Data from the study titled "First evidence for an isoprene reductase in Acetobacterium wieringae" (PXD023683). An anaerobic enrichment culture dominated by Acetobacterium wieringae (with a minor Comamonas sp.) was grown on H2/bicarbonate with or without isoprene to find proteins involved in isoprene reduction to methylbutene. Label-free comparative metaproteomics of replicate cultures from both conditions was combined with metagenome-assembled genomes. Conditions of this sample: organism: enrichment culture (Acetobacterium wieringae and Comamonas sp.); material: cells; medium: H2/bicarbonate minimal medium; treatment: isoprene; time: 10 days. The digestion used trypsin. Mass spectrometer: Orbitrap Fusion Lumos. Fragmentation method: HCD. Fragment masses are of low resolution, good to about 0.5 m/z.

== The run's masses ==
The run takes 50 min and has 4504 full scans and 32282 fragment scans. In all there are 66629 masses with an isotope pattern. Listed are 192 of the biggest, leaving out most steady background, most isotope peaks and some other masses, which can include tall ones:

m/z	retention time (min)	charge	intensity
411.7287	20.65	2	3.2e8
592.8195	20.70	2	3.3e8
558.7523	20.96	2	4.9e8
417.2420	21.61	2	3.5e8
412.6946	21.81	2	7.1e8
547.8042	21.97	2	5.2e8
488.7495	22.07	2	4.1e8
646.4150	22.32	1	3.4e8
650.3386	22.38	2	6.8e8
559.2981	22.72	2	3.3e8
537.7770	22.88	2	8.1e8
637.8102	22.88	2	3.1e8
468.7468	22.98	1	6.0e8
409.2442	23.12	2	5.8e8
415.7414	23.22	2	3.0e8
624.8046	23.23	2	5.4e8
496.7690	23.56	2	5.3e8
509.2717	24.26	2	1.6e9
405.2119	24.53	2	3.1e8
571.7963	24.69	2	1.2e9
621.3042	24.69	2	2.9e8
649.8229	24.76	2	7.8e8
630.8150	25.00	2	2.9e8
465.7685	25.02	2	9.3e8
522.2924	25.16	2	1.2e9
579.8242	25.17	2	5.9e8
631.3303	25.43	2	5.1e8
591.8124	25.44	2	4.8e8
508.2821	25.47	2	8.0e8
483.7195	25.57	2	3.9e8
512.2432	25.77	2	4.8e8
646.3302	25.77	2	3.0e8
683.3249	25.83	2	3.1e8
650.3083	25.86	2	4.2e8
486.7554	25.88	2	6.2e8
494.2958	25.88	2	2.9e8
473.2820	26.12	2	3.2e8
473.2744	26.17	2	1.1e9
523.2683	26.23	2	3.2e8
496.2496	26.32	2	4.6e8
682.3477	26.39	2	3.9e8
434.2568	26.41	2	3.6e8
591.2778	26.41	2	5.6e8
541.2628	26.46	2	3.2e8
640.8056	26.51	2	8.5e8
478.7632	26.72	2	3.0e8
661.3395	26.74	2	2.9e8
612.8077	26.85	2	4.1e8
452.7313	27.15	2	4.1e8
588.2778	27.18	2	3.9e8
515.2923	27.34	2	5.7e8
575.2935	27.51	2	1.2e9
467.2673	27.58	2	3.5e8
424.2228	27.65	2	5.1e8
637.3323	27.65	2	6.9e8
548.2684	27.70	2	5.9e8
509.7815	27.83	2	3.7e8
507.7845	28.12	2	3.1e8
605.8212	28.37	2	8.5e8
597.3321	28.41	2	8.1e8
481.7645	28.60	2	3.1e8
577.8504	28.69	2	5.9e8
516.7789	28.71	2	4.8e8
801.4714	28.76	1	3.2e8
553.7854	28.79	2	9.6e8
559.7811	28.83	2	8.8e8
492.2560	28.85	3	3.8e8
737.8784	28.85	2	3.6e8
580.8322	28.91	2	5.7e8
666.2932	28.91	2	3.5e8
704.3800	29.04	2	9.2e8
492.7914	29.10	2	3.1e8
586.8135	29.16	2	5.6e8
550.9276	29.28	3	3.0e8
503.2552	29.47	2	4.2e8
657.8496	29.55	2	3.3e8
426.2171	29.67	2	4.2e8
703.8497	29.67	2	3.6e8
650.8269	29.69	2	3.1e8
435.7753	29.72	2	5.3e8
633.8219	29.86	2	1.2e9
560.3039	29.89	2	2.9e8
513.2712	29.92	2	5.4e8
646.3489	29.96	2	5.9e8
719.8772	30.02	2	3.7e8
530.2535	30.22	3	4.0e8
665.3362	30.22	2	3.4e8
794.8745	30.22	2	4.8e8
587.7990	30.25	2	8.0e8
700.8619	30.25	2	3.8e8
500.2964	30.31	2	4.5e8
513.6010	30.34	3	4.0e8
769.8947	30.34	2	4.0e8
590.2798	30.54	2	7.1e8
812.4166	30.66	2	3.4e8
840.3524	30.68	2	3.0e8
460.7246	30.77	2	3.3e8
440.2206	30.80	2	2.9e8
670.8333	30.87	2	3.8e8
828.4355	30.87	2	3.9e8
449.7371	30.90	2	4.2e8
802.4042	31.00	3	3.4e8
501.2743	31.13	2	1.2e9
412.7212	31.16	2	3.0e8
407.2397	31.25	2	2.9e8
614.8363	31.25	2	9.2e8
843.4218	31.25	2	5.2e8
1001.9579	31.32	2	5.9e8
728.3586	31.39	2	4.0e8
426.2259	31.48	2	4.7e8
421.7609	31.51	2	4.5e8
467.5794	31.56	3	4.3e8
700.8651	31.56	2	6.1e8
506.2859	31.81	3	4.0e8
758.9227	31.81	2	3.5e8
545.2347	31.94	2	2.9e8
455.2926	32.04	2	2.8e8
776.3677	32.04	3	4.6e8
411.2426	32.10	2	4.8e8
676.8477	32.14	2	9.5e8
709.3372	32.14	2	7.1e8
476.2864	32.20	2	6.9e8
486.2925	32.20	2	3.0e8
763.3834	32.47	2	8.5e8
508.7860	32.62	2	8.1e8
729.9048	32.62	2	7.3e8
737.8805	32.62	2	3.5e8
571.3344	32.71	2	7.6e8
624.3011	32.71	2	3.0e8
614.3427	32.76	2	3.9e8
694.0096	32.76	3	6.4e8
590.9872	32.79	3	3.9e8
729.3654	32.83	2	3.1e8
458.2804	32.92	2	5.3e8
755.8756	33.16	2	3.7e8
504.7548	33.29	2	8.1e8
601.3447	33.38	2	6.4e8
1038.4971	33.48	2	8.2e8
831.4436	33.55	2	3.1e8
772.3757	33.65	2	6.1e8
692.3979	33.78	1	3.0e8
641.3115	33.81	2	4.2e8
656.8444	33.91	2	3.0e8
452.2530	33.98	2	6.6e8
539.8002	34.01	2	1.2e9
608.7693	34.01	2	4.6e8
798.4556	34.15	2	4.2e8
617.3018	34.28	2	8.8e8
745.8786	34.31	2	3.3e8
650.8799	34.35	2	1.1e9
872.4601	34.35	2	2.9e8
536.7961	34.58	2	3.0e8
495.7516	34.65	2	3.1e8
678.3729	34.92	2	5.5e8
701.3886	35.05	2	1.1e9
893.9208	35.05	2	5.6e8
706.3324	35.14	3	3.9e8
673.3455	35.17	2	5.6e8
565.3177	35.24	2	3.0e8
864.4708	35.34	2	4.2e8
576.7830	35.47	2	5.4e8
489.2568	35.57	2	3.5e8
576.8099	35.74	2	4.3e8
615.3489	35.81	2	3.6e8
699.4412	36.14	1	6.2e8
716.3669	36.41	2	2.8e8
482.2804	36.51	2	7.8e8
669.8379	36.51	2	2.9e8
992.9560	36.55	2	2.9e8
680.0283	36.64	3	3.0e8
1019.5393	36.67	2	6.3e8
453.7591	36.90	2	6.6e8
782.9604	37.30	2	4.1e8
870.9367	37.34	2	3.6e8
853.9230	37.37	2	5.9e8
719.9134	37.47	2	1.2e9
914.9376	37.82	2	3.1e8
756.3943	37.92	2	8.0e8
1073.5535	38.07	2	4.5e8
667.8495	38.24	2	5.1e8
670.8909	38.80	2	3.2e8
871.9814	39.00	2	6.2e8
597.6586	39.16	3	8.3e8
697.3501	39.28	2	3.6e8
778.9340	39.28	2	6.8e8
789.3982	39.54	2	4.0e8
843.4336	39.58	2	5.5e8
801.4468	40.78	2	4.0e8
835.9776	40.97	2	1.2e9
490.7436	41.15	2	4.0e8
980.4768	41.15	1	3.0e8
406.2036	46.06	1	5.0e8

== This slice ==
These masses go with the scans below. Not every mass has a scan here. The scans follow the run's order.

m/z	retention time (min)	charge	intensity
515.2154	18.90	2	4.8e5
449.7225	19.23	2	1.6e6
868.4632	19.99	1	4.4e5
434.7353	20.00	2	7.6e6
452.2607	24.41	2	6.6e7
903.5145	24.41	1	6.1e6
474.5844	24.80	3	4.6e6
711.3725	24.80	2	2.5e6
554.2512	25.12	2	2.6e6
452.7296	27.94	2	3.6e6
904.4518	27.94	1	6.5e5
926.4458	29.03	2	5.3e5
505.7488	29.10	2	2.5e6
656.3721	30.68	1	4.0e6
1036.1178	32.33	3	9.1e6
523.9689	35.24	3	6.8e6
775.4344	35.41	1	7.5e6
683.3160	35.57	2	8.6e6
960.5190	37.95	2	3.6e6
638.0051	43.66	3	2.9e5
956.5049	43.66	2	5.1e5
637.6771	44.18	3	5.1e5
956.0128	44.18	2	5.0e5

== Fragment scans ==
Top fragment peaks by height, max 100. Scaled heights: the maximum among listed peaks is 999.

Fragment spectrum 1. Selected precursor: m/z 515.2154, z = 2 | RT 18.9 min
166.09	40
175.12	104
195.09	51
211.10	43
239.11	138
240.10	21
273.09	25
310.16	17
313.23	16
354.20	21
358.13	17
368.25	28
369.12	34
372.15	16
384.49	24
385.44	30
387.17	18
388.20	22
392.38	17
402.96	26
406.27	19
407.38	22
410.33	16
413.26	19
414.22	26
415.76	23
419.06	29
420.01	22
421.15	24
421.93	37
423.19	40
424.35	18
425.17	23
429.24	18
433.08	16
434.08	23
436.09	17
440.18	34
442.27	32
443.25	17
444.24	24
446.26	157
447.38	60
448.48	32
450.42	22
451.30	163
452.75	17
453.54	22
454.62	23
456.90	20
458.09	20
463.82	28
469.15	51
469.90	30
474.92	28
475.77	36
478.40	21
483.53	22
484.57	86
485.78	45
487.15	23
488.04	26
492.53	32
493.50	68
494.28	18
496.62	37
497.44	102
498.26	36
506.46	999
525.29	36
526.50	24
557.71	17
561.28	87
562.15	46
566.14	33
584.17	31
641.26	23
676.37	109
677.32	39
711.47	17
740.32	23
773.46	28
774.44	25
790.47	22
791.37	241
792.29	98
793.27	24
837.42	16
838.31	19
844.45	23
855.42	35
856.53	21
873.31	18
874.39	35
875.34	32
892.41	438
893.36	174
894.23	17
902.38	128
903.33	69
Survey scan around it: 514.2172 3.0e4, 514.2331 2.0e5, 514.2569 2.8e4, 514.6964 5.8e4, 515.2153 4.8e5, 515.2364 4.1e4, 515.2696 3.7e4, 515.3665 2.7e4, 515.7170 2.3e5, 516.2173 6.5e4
ID: HTDDDGVDR
Confidence: 99%
Alternative assignments: -
Explained peaks: y1 (175.12), a2 (211.10), b2 (239.11), y2-NH3 (273.09), b3 (354.20), y4 (446.26), y4 M+1 (447.38), b4-H2O (451.30), b4 (469.15), p-H2O 2+ (506.46), y5 (561.28), b5 (584.17), b6 (641.26), y6 (676.37), y6 M+1 (677.32), b7 (740.32), y7 (791.37), y7 M+1 (792.29), b8 (855.42), b8 M+1 (856.53), y8-H2O (874.39), y8 (892.41), y8 M+1 (893.36)

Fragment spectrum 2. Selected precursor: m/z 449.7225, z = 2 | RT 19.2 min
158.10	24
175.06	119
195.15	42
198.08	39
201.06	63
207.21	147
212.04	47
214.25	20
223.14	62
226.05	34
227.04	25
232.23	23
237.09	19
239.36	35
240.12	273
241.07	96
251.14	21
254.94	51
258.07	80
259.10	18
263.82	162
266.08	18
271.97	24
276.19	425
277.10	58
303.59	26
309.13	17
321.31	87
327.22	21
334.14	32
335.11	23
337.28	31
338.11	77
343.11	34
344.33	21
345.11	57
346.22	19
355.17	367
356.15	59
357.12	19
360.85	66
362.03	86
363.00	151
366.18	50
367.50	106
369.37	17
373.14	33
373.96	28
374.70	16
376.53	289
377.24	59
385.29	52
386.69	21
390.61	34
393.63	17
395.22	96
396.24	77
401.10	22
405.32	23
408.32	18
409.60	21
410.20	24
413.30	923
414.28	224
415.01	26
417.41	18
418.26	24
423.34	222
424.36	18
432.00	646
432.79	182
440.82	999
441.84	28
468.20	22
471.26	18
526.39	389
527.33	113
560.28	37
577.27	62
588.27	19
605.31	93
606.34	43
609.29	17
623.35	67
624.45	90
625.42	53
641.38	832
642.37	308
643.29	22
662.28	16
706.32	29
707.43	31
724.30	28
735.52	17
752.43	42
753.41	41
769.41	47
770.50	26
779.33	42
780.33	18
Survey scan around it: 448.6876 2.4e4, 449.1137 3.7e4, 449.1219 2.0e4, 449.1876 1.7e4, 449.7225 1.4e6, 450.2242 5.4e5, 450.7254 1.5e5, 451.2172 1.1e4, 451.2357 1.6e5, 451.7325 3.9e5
ID: EQDIHTR
Confidence: 99%
Alternative assignments: -
Explained peaks: y1-NH3 (158.10), y1 (175.06), b2-H2O (240.12), b2 (258.07), y4 2+ (263.82), y2 (276.19), y5 2+ (321.31), a3 (345.11), b3-H2O (355.17), b3 (373.14), y3-H2O (395.22), y3 (413.30), y3 M+1 (414.28), p-H2O 2+ (440.82), b4-H2O (468.20), y4 (526.39), y4 M+1 (527.33), b5-H2O (605.31), y5 (641.38), y5 M+1 (642.37), b6-H2O (706.32), b6-NH3 (707.43), b6 (724.30), y6-NH3 (752.43), y6 (769.41), y6 M+1 (770.50)

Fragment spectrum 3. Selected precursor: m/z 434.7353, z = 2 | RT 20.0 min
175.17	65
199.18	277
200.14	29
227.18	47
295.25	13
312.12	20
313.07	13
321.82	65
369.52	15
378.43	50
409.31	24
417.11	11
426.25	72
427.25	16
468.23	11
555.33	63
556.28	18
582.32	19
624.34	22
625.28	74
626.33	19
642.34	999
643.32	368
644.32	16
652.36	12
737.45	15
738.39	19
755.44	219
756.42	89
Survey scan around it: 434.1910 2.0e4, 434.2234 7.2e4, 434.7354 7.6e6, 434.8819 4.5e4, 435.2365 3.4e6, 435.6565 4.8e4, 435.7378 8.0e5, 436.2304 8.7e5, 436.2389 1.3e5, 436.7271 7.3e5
ID: IISENHR
Confidence: 99%
Alternative assignments: -
Explained peaks: y1 (175.17), a2 (199.18), b2 (227.18), y2 (312.12), y5 2+ (321.82), y6 2+ (378.43), y3-NH3 (409.31), y3 (426.25), y3 M+1 (427.25), y4 (555.33), y4 M+1 (556.28), y5-H2O (624.34), y5-NH3 (625.28), y5-NH3 M+1 (626.33), y5 (642.34), y5 M+1 (643.32), y6 (755.44), y6 M+1 (756.42)

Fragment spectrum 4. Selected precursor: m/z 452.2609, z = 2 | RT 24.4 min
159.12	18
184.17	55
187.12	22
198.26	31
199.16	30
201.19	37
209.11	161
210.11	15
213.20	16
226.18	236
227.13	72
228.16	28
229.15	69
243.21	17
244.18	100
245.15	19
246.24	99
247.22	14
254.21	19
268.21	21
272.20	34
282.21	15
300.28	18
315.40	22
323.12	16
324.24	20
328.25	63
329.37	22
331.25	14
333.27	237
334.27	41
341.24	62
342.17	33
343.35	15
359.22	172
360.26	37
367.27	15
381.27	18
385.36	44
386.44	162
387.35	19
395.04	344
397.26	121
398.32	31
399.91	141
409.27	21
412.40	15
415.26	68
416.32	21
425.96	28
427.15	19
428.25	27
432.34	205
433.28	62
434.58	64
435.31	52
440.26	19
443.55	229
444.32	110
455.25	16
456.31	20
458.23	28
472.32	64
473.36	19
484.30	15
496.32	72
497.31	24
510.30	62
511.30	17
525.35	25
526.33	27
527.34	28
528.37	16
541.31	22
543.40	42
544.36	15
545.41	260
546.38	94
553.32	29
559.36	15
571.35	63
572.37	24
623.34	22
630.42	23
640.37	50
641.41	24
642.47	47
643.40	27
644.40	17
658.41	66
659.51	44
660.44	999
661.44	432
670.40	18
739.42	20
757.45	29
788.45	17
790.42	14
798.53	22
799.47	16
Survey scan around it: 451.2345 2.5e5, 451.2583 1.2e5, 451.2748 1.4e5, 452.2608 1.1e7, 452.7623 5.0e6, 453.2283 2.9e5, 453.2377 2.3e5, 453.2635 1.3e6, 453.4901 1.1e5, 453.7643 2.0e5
ID: DKDIVSVK
Confidence: 99%
Alternative assignments: -
Explained peaks: b2-H2O (226.18), b2 (244.18), y2 (246.24), y3 (333.27), b3-H2O (341.24), b3 (359.22), b3 M+1 (360.26), y7 2+ (395.04), y4-NH3 (415.26), y4-NH3 M+1 (416.32), y4 (432.34), y4 M+1 (433.28), p-H2O 2+ (443.55), b4 (472.32), b4 M+1 (473.36), a5 (543.40), y5 (545.41), y5 M+1 (546.38), b5-H2O (553.32), b5 (571.35), b5 M+1 (572.37), a6 (630.42), b6-H2O (640.37), y6-H2O (642.47), b6 (658.41), y6 (660.44), y6 M+1 (661.44), b7-H2O (739.42), b7 (757.45)

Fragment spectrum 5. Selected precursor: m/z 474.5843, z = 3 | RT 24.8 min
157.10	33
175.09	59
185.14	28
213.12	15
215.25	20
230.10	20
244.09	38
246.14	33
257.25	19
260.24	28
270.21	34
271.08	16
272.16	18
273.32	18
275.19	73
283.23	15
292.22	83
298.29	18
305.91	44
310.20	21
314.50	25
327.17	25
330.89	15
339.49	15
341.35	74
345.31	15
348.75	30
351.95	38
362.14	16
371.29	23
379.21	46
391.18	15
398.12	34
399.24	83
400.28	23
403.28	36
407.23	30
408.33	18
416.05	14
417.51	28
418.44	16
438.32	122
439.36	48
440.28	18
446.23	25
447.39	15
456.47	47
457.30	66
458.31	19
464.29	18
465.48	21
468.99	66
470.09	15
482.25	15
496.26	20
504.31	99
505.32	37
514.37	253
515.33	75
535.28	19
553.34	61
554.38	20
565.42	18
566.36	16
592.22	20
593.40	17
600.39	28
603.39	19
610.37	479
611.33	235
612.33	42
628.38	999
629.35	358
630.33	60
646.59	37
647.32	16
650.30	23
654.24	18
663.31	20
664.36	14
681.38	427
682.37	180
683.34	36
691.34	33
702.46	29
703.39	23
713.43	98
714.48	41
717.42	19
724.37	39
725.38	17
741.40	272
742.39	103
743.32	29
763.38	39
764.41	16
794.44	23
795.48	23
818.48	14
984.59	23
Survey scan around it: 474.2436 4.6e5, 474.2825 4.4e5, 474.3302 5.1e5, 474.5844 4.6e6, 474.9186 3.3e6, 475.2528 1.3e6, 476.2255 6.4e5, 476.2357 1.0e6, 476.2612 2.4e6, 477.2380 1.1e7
ID: RIEDNLAGDYKK
Confidence: 99%
Alternative assignments: -
Explained peaks: b2 (270.21), y2 (275.19), y6 2+ (341.35), b3 (399.24), b3 M+1 (400.28), y3 (438.32), y3 M+1 (439.36), b4-H2O (496.26), b4 (514.37), b4 M+1 (515.33), y4 (553.34), y4 M+1 (554.38), y5 (610.37), b5 (628.38), b5 M+1 (629.35), y6 (681.38), y6 M+1 (682.37), a6 (713.43), b6 (741.40), b6 M+1 (742.39), b9 (984.59)

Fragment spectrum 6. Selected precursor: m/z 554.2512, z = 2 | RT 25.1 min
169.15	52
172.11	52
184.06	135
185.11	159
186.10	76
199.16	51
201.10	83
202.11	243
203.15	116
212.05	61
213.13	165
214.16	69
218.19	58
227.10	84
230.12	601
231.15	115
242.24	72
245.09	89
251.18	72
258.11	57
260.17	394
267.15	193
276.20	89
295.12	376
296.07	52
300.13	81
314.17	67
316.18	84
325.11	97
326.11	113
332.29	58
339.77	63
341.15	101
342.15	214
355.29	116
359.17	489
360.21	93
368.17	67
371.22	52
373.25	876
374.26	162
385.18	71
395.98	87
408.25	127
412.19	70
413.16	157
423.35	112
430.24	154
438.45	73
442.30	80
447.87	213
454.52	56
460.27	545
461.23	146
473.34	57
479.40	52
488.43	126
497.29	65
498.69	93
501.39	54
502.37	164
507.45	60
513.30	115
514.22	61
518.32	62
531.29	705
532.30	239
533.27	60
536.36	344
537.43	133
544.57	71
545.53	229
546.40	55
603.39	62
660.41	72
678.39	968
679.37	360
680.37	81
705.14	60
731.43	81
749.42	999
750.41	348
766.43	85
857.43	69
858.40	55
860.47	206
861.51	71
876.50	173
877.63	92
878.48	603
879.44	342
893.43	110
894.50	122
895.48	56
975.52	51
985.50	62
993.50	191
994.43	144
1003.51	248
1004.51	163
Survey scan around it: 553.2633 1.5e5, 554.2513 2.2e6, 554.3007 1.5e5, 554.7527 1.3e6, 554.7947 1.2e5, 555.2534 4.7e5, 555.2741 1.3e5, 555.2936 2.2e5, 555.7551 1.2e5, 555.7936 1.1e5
ID: NDEAFASPEK
Confidence: 99%
Alternative assignments: -
Explained peaks: a2 (202.11), b2-H2O (212.05), b2-NH3 (213.13), b2 (230.12), y2-H2O (258.11), y2 (276.20), y6 2+ (339.77), b3-H2O (341.15), b3-NH3 (342.15), b3 (359.17), b3 M+1 (360.21), y3 (373.25), y3 M+1 (374.26), b4-H2O (412.19), b4-NH3 (413.16), b4 (430.24), y4-H2O (442.30), y4 (460.27), y4 M+1 (461.23), y9 2+ (497.29), y5-H2O (513.30), y5 (531.29), y5 M+1 (532.30), p-H2O 2+ (545.53), y6-H2O (660.41), y6 (678.39), y6 M+1 (679.37), y7-H2O (731.43), y7 (749.42), y7 M+1 (750.41), y8-H2O (860.47), y8 (878.48), y8 M+1 (879.44), y9-H2O (975.52), y9 (993.50), y9 M+1 (994.43)

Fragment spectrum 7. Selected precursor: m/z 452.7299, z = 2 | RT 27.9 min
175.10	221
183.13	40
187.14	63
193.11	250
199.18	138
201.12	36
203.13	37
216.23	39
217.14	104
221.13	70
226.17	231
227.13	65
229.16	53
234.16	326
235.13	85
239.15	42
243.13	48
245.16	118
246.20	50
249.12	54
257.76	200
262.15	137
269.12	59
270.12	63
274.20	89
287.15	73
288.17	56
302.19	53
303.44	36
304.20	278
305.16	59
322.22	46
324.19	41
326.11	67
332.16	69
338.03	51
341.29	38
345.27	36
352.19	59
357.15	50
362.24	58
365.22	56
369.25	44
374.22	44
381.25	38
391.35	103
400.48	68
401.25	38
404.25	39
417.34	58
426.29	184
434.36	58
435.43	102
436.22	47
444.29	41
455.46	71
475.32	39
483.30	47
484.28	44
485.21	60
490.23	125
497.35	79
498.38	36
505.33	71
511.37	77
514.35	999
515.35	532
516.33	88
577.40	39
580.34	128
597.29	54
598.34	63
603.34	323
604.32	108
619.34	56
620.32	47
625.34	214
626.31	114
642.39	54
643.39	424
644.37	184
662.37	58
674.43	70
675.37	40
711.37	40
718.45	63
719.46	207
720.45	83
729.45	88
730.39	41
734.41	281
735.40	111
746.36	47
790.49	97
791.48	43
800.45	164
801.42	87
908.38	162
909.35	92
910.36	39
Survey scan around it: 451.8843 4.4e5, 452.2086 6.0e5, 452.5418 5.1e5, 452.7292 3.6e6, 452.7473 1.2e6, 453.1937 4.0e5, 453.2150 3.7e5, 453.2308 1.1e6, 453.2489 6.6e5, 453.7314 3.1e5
ID: WDIVESR
Confidence: 90%
Alternative assignments: -
Explained peaks: y1 (175.10), y2-NH3 (245.16), y2 (262.15), a2 (274.20), y4 (490.23), b4 (514.35), y5 (603.34), y5 M+1 (604.32), b5-H2O (625.34), b5-H2O M+1 (626.31), b5 (643.39), b5 M+1 (644.37), y6 (718.45)

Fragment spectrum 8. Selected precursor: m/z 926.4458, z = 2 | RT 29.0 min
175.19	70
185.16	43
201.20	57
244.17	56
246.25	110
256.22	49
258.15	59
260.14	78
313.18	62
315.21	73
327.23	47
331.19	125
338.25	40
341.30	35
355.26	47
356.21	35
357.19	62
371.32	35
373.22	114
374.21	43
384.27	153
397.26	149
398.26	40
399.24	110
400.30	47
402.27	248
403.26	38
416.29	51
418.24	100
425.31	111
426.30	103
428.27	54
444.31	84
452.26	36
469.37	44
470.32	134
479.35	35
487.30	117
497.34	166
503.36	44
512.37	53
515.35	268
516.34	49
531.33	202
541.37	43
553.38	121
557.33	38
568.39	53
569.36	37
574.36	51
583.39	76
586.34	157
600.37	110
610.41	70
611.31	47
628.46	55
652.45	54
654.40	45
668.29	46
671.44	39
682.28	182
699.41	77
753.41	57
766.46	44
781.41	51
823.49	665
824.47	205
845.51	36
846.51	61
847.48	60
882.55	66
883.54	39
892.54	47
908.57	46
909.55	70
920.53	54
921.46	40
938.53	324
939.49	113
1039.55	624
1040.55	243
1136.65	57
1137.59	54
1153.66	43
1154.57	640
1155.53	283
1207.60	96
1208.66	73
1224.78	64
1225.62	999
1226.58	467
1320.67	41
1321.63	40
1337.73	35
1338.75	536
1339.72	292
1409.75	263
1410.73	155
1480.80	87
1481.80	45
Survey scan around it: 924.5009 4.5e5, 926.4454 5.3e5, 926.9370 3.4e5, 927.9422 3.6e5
ID: LSGDAALADTNGNVQSYR
Confidence: 99%
Alternative assignments: -
Explained peaks: y1 (175.19), b2 (201.20), b3 (258.15), y2 (338.25), b4-H2O (355.26), b4 (373.22), a5 (416.29), y3 (425.31), b5 (444.31), a6 (487.30), b6-H2O (497.34), b6 (515.35), b6 M+1 (516.34), y4 (553.38), a7 (600.37), b7-H2O (610.41), b7 (628.46), y5 (652.45), a8 (671.44), b8 (699.41), y6 (766.46), y7 (823.49), y7 M+1 (824.47), y8-NH3 (920.53), y8-NH3 M+1 (921.46), y10-NH3 (1136.65), y10 (1153.66), y11-NH3 (1207.60), y11-NH3 M+1 (1208.66), y11 (1224.78), y12-NH3 (1320.67), y12-NH3 M+1 (1321.63), y12 (1337.73), b15-H2O (1409.75)

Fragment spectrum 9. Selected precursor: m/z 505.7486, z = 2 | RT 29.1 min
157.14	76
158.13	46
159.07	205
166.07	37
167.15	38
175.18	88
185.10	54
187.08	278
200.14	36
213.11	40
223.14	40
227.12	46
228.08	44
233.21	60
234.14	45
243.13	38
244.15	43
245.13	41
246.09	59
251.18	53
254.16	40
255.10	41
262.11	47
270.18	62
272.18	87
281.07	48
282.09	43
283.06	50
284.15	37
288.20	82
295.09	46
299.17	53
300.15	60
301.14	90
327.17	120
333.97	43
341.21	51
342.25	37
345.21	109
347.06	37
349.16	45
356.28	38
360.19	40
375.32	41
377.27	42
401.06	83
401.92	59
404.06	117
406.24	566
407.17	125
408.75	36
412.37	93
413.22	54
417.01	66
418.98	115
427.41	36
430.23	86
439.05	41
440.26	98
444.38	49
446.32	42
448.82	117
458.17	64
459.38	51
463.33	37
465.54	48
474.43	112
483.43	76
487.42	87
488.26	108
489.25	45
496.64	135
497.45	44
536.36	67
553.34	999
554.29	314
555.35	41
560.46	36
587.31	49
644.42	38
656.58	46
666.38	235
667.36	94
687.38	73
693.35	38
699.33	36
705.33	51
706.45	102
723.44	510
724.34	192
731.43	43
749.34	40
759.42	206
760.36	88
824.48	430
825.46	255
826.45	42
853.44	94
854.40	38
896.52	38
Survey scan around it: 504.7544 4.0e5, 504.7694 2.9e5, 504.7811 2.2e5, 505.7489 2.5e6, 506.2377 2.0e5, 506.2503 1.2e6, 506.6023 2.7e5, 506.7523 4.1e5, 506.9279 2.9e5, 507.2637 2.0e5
ID: GETGLFGSSR
Confidence: 99%
Alternative assignments: -
Explained peaks: y1-H2O (157.14), a2 (159.07), y1 (175.18), b2 (187.08), y2-H2O (244.15), y2 (262.11), b3-H2O (270.18), b3 (288.20), b4-H2O (327.17), b4 (345.21), y3 (349.16), y4 (406.24), y4 M+1 (407.17), a5 (430.23), b5-H2O (440.26), p-H2O 2+ (496.64), y5 (553.34), y5 M+1 (554.29), b6-H2O (587.31), b7-H2O (644.42), y6 (666.38), y6 M+1 (667.36), y7 (723.44), y7 M+1 (724.34), b8-H2O (731.43), b8 (749.34), y8 (824.48), y8 M+1 (825.46)

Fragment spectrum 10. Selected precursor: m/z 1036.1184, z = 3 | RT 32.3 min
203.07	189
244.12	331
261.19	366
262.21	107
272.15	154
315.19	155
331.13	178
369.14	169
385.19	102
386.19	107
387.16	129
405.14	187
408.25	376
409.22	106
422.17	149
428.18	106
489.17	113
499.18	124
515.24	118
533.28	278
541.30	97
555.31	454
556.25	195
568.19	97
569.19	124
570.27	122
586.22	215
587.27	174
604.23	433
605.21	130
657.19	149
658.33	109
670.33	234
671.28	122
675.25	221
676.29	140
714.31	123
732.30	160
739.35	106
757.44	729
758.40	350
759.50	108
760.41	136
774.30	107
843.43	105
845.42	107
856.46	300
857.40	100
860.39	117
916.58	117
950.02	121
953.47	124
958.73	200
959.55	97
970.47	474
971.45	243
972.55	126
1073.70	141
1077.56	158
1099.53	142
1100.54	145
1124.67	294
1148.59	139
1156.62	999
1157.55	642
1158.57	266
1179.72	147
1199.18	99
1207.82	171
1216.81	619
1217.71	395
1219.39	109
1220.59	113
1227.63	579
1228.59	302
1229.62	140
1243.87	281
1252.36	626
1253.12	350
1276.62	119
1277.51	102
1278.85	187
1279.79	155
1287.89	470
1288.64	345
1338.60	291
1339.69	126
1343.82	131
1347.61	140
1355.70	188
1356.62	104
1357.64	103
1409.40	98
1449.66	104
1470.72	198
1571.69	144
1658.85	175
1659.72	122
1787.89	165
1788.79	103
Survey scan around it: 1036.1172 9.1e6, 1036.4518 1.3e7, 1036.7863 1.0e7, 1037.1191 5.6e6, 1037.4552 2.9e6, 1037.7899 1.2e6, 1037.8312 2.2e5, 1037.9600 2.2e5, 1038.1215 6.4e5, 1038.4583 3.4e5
ID: DSSDQAAGQTTEKESTDQAGENVSDFFNK
Confidence: 99%
Alternative assignments: -
Explained peaks: b2 (203.07), y2-NH3 (244.12), y2 (261.19), b3-H2O (272.15), b4-H2O (387.16), b4 (405.14), y3 (408.25), y3 M+1 (409.22), b5-H2O (515.24), b5 (533.28), y4 (555.31), y4 M+1 (556.25), b6-H2O (586.22), b6 (604.23), b6 M+1 (605.21), y5 (670.33), y5 M+1 (671.28), b7 (675.25), b8-H2O (714.31), b8 (732.30), y6-H2O (739.35), y6 (757.44), y6 M+1 (758.40), y7 (856.46), y7 M+1 (857.40), b9 (860.39), y8-NH3 (953.47), y17 2+ (958.73), y8 (970.47), y8 M+1 (971.45), y19 2+ (1073.70), y9 (1099.53), y10 (1156.62), y10 M+1 (1157.55), y22 2+ (1216.81), b24 2+ (1219.39), y11 (1227.63), y11 M+1 (1228.59), y23 2+ (1252.36), b25 2+ (1276.62), y24 2+ (1287.89), y12-NH3 (1338.60), y12-NH3 M+1 (1339.69), y12 (1355.70), y12 M+1 (1356.62), y26 2+ (1409.40), y13 (1470.72), y14 (1571.69), y15 (1658.85), y15 M+1 (1659.72), y16 (1787.89), y16 M+1 (1788.79)

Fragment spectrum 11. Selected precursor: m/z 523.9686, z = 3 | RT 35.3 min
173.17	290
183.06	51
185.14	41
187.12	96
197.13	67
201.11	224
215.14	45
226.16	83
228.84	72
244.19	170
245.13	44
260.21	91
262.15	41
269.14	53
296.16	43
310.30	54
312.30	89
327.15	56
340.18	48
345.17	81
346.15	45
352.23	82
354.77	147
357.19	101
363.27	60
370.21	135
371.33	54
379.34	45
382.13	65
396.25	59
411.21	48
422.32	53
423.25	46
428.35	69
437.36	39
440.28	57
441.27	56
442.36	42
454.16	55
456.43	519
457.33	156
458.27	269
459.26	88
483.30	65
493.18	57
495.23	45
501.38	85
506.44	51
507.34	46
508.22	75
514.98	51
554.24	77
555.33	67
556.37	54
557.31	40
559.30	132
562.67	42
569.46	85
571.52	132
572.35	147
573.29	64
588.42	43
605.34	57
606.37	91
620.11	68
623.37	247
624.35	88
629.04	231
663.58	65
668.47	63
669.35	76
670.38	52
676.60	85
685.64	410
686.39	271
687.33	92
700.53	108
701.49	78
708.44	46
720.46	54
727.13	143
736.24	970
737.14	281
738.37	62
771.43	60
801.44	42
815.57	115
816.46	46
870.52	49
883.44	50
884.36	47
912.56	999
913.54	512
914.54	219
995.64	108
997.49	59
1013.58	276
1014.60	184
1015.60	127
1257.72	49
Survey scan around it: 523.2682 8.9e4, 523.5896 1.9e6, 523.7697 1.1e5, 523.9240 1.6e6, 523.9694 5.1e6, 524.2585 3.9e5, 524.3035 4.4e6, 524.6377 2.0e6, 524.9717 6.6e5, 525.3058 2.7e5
ID: VTLDKTPDMLPVLK
Confidence: 99%
Alternative assignments: -
Explained peaks: a2 (173.17), b2 (201.11), y2 (260.21), b4-H2O (411.21), y4 (456.43), y4 M+1 (457.33), b9 2+ (501.38), y5 (569.46), y10 2+ (571.52), b11 2+ (606.37), y11 2+ (629.04), y12-H2O 2+ (676.60), y12 2+ (685.64), y6 (700.53), y13-H2O 2+ (727.13), y13 2+ (736.24), y7 (815.57), y7 M+1 (816.46), b8 (870.52), y8 (912.56), y8 M+1 (913.54), y9-H2O (995.64), y9 (1013.58), y9 M+1 (1014.60)

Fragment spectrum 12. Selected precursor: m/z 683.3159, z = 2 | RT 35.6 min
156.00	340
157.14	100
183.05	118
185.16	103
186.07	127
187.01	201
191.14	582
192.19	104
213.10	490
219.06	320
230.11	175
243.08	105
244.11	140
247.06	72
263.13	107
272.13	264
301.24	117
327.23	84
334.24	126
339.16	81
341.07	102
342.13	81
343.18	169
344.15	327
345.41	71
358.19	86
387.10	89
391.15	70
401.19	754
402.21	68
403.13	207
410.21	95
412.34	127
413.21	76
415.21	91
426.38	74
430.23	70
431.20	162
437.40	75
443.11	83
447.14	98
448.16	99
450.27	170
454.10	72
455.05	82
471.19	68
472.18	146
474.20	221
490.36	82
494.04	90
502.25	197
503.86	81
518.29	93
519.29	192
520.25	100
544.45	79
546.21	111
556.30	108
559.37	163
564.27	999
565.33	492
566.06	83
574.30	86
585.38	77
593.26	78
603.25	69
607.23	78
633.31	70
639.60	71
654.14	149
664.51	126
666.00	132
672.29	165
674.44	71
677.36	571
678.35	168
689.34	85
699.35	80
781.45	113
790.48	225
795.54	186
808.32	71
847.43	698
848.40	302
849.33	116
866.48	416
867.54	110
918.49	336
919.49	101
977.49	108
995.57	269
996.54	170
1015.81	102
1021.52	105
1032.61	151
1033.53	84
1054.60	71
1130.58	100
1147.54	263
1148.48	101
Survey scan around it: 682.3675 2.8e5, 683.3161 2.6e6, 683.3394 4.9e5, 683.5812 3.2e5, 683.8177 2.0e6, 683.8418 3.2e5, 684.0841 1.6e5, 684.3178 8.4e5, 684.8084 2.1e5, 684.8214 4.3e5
ID: AFDNAGLIYGMGH
Confidence: 99%
Alternative assignments: -
Explained peaks: y1 (156.00), a2 (191.14), y2 (213.10), b2 (219.06), b3 (334.24), y6 2+ (339.16), y3 (344.15), y4 (401.19), y4 M+1 (402.21), b4-H2O (430.23), b4-NH3 (431.20), b4 (448.16), b5-NH3 (502.25), b5 (519.29), y5-H2O (546.21), y5 (564.27), y5 M+1 (565.33), y11 2+ (574.30), b7-NH3 (672.29), p-H2O 2+ (674.44), y6 (677.36), y6 M+1 (678.35), b7 (689.34), y7 (790.48), y8 (847.43), y8 M+1 (848.40), y9 (918.49), y9 M+1 (919.49), y10 (1032.61), y10 M+1 (1033.53), y11 (1147.54), y11 M+1 (1148.48)

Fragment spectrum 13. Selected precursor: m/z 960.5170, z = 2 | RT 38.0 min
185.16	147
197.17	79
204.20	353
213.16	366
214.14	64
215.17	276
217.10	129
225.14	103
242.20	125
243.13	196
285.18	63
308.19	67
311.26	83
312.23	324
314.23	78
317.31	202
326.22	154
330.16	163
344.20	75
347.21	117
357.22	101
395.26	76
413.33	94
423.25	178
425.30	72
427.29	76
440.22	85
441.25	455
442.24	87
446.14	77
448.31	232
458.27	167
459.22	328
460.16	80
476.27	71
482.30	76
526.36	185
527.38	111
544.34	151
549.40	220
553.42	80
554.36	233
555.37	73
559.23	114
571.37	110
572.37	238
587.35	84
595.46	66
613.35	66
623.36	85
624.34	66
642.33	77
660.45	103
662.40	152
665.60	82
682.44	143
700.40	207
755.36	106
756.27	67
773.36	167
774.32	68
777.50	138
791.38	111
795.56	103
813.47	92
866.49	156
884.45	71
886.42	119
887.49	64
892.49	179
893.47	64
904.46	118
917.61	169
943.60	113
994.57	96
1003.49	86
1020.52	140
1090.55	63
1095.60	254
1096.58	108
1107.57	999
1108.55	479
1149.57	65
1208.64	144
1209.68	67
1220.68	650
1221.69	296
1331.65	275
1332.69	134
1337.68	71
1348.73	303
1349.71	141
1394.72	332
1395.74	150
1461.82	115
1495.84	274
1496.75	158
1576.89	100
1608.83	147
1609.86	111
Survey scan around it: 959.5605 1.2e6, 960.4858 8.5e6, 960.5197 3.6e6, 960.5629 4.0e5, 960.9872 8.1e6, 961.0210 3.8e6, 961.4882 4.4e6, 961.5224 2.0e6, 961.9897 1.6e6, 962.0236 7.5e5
ID: IVVLTGELTQNEFESIK
Confidence: 99%
Alternative assignments: -
Explained peaks: a2 (185.16), b2 (213.16), y2-H2O (242.20), b3 (312.23), y3 (347.21), b4 (425.30), y4-H2O (458.27), y4-NH3 (459.22), y4-NH3 M+1 (460.16), y4 (476.27), b5 (526.36), y5 (623.36), y7 (866.49), y8 (994.57), y9 (1095.60), y9 M+1 (1096.58), y10 (1208.64), y10 M+1 (1209.68), y11 (1337.68), y12 (1394.72), y12 M+1 (1395.74), y13 (1495.84), y13 M+1 (1496.75), y14 (1608.83), y14 M+1 (1609.86)

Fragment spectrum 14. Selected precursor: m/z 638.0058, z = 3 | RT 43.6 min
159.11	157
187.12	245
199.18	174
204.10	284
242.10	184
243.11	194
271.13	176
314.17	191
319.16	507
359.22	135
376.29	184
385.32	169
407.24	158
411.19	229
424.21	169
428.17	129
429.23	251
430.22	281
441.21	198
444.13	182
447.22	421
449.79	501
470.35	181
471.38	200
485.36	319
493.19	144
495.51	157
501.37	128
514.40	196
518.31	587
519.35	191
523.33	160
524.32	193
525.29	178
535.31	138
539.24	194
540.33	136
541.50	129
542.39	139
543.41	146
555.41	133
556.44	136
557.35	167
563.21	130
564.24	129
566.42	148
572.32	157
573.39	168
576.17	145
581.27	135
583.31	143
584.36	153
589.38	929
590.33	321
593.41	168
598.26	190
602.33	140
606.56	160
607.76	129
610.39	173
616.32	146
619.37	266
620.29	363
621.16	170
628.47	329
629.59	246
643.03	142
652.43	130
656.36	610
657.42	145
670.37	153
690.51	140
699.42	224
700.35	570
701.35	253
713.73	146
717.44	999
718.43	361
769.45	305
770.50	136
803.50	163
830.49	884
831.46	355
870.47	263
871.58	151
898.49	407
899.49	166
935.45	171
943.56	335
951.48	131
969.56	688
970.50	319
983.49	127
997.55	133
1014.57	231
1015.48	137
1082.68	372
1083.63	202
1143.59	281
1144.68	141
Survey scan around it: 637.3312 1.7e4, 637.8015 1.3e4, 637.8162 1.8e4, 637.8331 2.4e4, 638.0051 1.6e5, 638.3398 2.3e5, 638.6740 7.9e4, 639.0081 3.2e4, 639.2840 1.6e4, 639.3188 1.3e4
ID: VSGDSPIIEALIQAAQN(deam)GK
Confidence: 98%
Alternative assignments: -
Explained peaks: a2 (159.11), b2 (187.12), y2 (204.10), y3 (319.16), b4 (359.22), b5-H2O (428.17), y4-NH3 (430.22), y4 (447.22), b9 2+ (449.79), b10 2+ (485.36), y5 (518.31), y5 M+1 (519.35), y11 2+ or y6-NH3 (572.32), y6 (589.38), y6 M+1 (590.33), b7 (656.36), b7 M+1 (657.42), y7-H2O (699.42), y7-NH3 (700.35), y7-NH3 M+1 (701.35), y7 (717.44), y7 M+1 (718.43), b8 (769.45), b8 M+1 (770.50), y8 (830.49), y8 M+1 (831.46), b9 (898.49), b9 M+1 (899.49), y9 (943.56), b10-H2O (951.48), b10 (969.56), b10 M+1 (970.50), y10 (1014.57), y10 M+1 (1015.48), b11 (1082.68), b11 M+1 (1083.63), y11 (1143.59), y11 M+1 (1144.68)

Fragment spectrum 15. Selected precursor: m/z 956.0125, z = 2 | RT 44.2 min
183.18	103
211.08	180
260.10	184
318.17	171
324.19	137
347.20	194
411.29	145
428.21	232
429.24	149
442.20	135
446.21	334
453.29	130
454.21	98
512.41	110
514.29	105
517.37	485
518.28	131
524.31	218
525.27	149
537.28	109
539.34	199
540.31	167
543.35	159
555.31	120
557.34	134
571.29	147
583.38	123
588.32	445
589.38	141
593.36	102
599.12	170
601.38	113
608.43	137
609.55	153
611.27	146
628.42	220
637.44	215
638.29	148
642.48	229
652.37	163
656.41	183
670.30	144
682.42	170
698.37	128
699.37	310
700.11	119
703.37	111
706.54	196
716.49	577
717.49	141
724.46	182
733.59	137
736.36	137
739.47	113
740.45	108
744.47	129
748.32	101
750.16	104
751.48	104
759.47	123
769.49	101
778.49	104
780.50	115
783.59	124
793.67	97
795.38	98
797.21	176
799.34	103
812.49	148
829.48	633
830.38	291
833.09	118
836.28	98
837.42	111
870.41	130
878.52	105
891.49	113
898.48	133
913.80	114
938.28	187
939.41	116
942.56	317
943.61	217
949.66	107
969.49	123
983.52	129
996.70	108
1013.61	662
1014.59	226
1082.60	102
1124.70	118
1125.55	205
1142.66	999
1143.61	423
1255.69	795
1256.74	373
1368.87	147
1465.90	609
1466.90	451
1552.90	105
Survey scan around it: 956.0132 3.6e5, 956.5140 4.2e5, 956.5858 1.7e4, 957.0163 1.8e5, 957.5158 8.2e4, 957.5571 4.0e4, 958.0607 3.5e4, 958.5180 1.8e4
Compared with scan 14, this peptide measures about 0.99 Da lighter. Recurring here: scan 14's b7, b8, b9, b10 and b11.
ID: VSGDSPIIEALIQAAQNGK
Confidence: 99%
Alternative assignments: -
Explained peaks: y3 (318.17), b5-H2O or y4-H2O (428.21), b5 or y4 (446.21), y5 (517.37), y5 M+1 (518.28), b6 (543.35), y6-NH3 (571.29), y6 (588.32), y6 M+1 (589.38), y12 2+ or a7 (628.42), b7 (656.41), y7-H2O (698.37), y7-NH3 (699.37), y7 (716.49), y7 M+1 (717.49), y14 2+ (733.59), b8-H2O (751.48), b8 (769.49), y8-NH3 (812.49), y8 (829.48), y8 M+1 (830.38), b9 (898.48), y9 (942.56), y9 M+1 (943.61), b10 (969.49), y10 (1013.61), y10 M+1 (1014.59), b11 (1082.60), y11 (1142.66), y11 M+1 (1143.61), y12 (1255.69), y12 M+1 (1256.74), y13 (1368.87), y14 (1465.90), y14 M+1 (1466.90), y15 (1552.90)

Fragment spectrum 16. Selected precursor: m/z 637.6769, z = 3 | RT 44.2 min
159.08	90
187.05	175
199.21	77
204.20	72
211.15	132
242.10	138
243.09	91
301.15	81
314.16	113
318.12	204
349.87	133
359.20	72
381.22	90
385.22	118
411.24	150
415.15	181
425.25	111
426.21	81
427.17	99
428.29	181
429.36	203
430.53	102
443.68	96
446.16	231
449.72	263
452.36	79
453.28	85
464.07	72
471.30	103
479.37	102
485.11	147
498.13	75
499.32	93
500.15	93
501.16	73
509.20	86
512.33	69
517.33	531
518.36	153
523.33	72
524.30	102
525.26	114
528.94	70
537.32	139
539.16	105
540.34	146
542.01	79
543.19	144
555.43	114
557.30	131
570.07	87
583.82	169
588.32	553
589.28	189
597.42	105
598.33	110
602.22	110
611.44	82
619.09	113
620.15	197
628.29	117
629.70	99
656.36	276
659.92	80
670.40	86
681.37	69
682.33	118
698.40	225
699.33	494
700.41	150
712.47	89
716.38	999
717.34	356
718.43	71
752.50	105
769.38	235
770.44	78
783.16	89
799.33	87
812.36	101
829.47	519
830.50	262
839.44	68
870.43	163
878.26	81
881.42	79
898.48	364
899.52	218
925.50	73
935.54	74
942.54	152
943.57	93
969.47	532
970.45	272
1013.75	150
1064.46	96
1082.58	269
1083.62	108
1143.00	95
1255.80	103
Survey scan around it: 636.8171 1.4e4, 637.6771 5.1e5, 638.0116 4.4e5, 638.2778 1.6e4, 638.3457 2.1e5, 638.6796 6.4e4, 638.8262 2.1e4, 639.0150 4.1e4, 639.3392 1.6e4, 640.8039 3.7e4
Same neutral mass as scan 15, at another charge and at about the same time. The peaks in common include scan 15's b11, y3, y5, y6, y7, y8, y9 and y12.
ID: VSGDSPIIEALIQAAQNGK
Confidence: 99%
Alternative assignments: -
Explained peaks: a2 (159.08), y2 (204.20), y3-NH3 (301.15), y3 (318.12), b4 (359.20), b5 or y4 (446.16), b9 2+ (449.72), y5-H2O (499.32), y5 (517.33), y5 M+1 (518.36), b6-H2O (525.26), b11 2+ (542.01), b6 (543.19), y6 (588.32), y6 M+1 (589.28), b12 2+ (598.33), y12 2+ or a7 (628.29), b7 (656.36), y7-NH3 (699.33), y7-NH3 M+1 (700.41), y7 (716.38), y7 M+1 (717.34), b8 (769.38), b8 M+1 (770.44), y8 (829.47), y8 M+1 (830.50), b9 (898.48), b9 M+1 (899.52), y9-NH3 (925.50), y9 (942.54), y9 M+1 (943.57), b10 (969.47), b10 M+1 (970.45), b11 (1082.58), b11 M+1 (1083.62), y12 (1255.80)

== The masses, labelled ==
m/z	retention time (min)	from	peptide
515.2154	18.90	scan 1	HTDDDGVDR
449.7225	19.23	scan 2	EQDIHTR
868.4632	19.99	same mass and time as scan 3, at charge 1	IISENHR
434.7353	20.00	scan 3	IISENHR
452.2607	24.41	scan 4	DKDIVSVK
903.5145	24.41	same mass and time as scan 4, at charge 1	DKDIVSVK
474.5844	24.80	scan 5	RIEDNLAGDYKK
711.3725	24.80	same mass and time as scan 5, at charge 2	RIEDNLAGDYKK
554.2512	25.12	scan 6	NDEAFASPEK
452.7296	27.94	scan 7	WDIVESR
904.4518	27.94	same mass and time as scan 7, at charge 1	WDIVESR
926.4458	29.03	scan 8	LSGDAALADTNGNVQSYR
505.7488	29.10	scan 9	GETGLFGSSR
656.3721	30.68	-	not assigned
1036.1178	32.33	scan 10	DSSDQAAGQTTEKESTDQAGENVSDFFNK
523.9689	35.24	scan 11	VTLDKTPDMLPVLK
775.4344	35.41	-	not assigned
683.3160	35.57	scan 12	AFDNAGLIYGMGH
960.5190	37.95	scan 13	IVVLTGELTQNEFESIK
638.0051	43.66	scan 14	VSGDSPIIEALIQAAQN(deam)GK
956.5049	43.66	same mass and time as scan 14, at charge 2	VSGDSPIIEALIQAAQN(deam)GK
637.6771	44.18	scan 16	VSGDSPIIEALIQAAQNGK
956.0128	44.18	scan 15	VSGDSPIIEALIQAAQNGK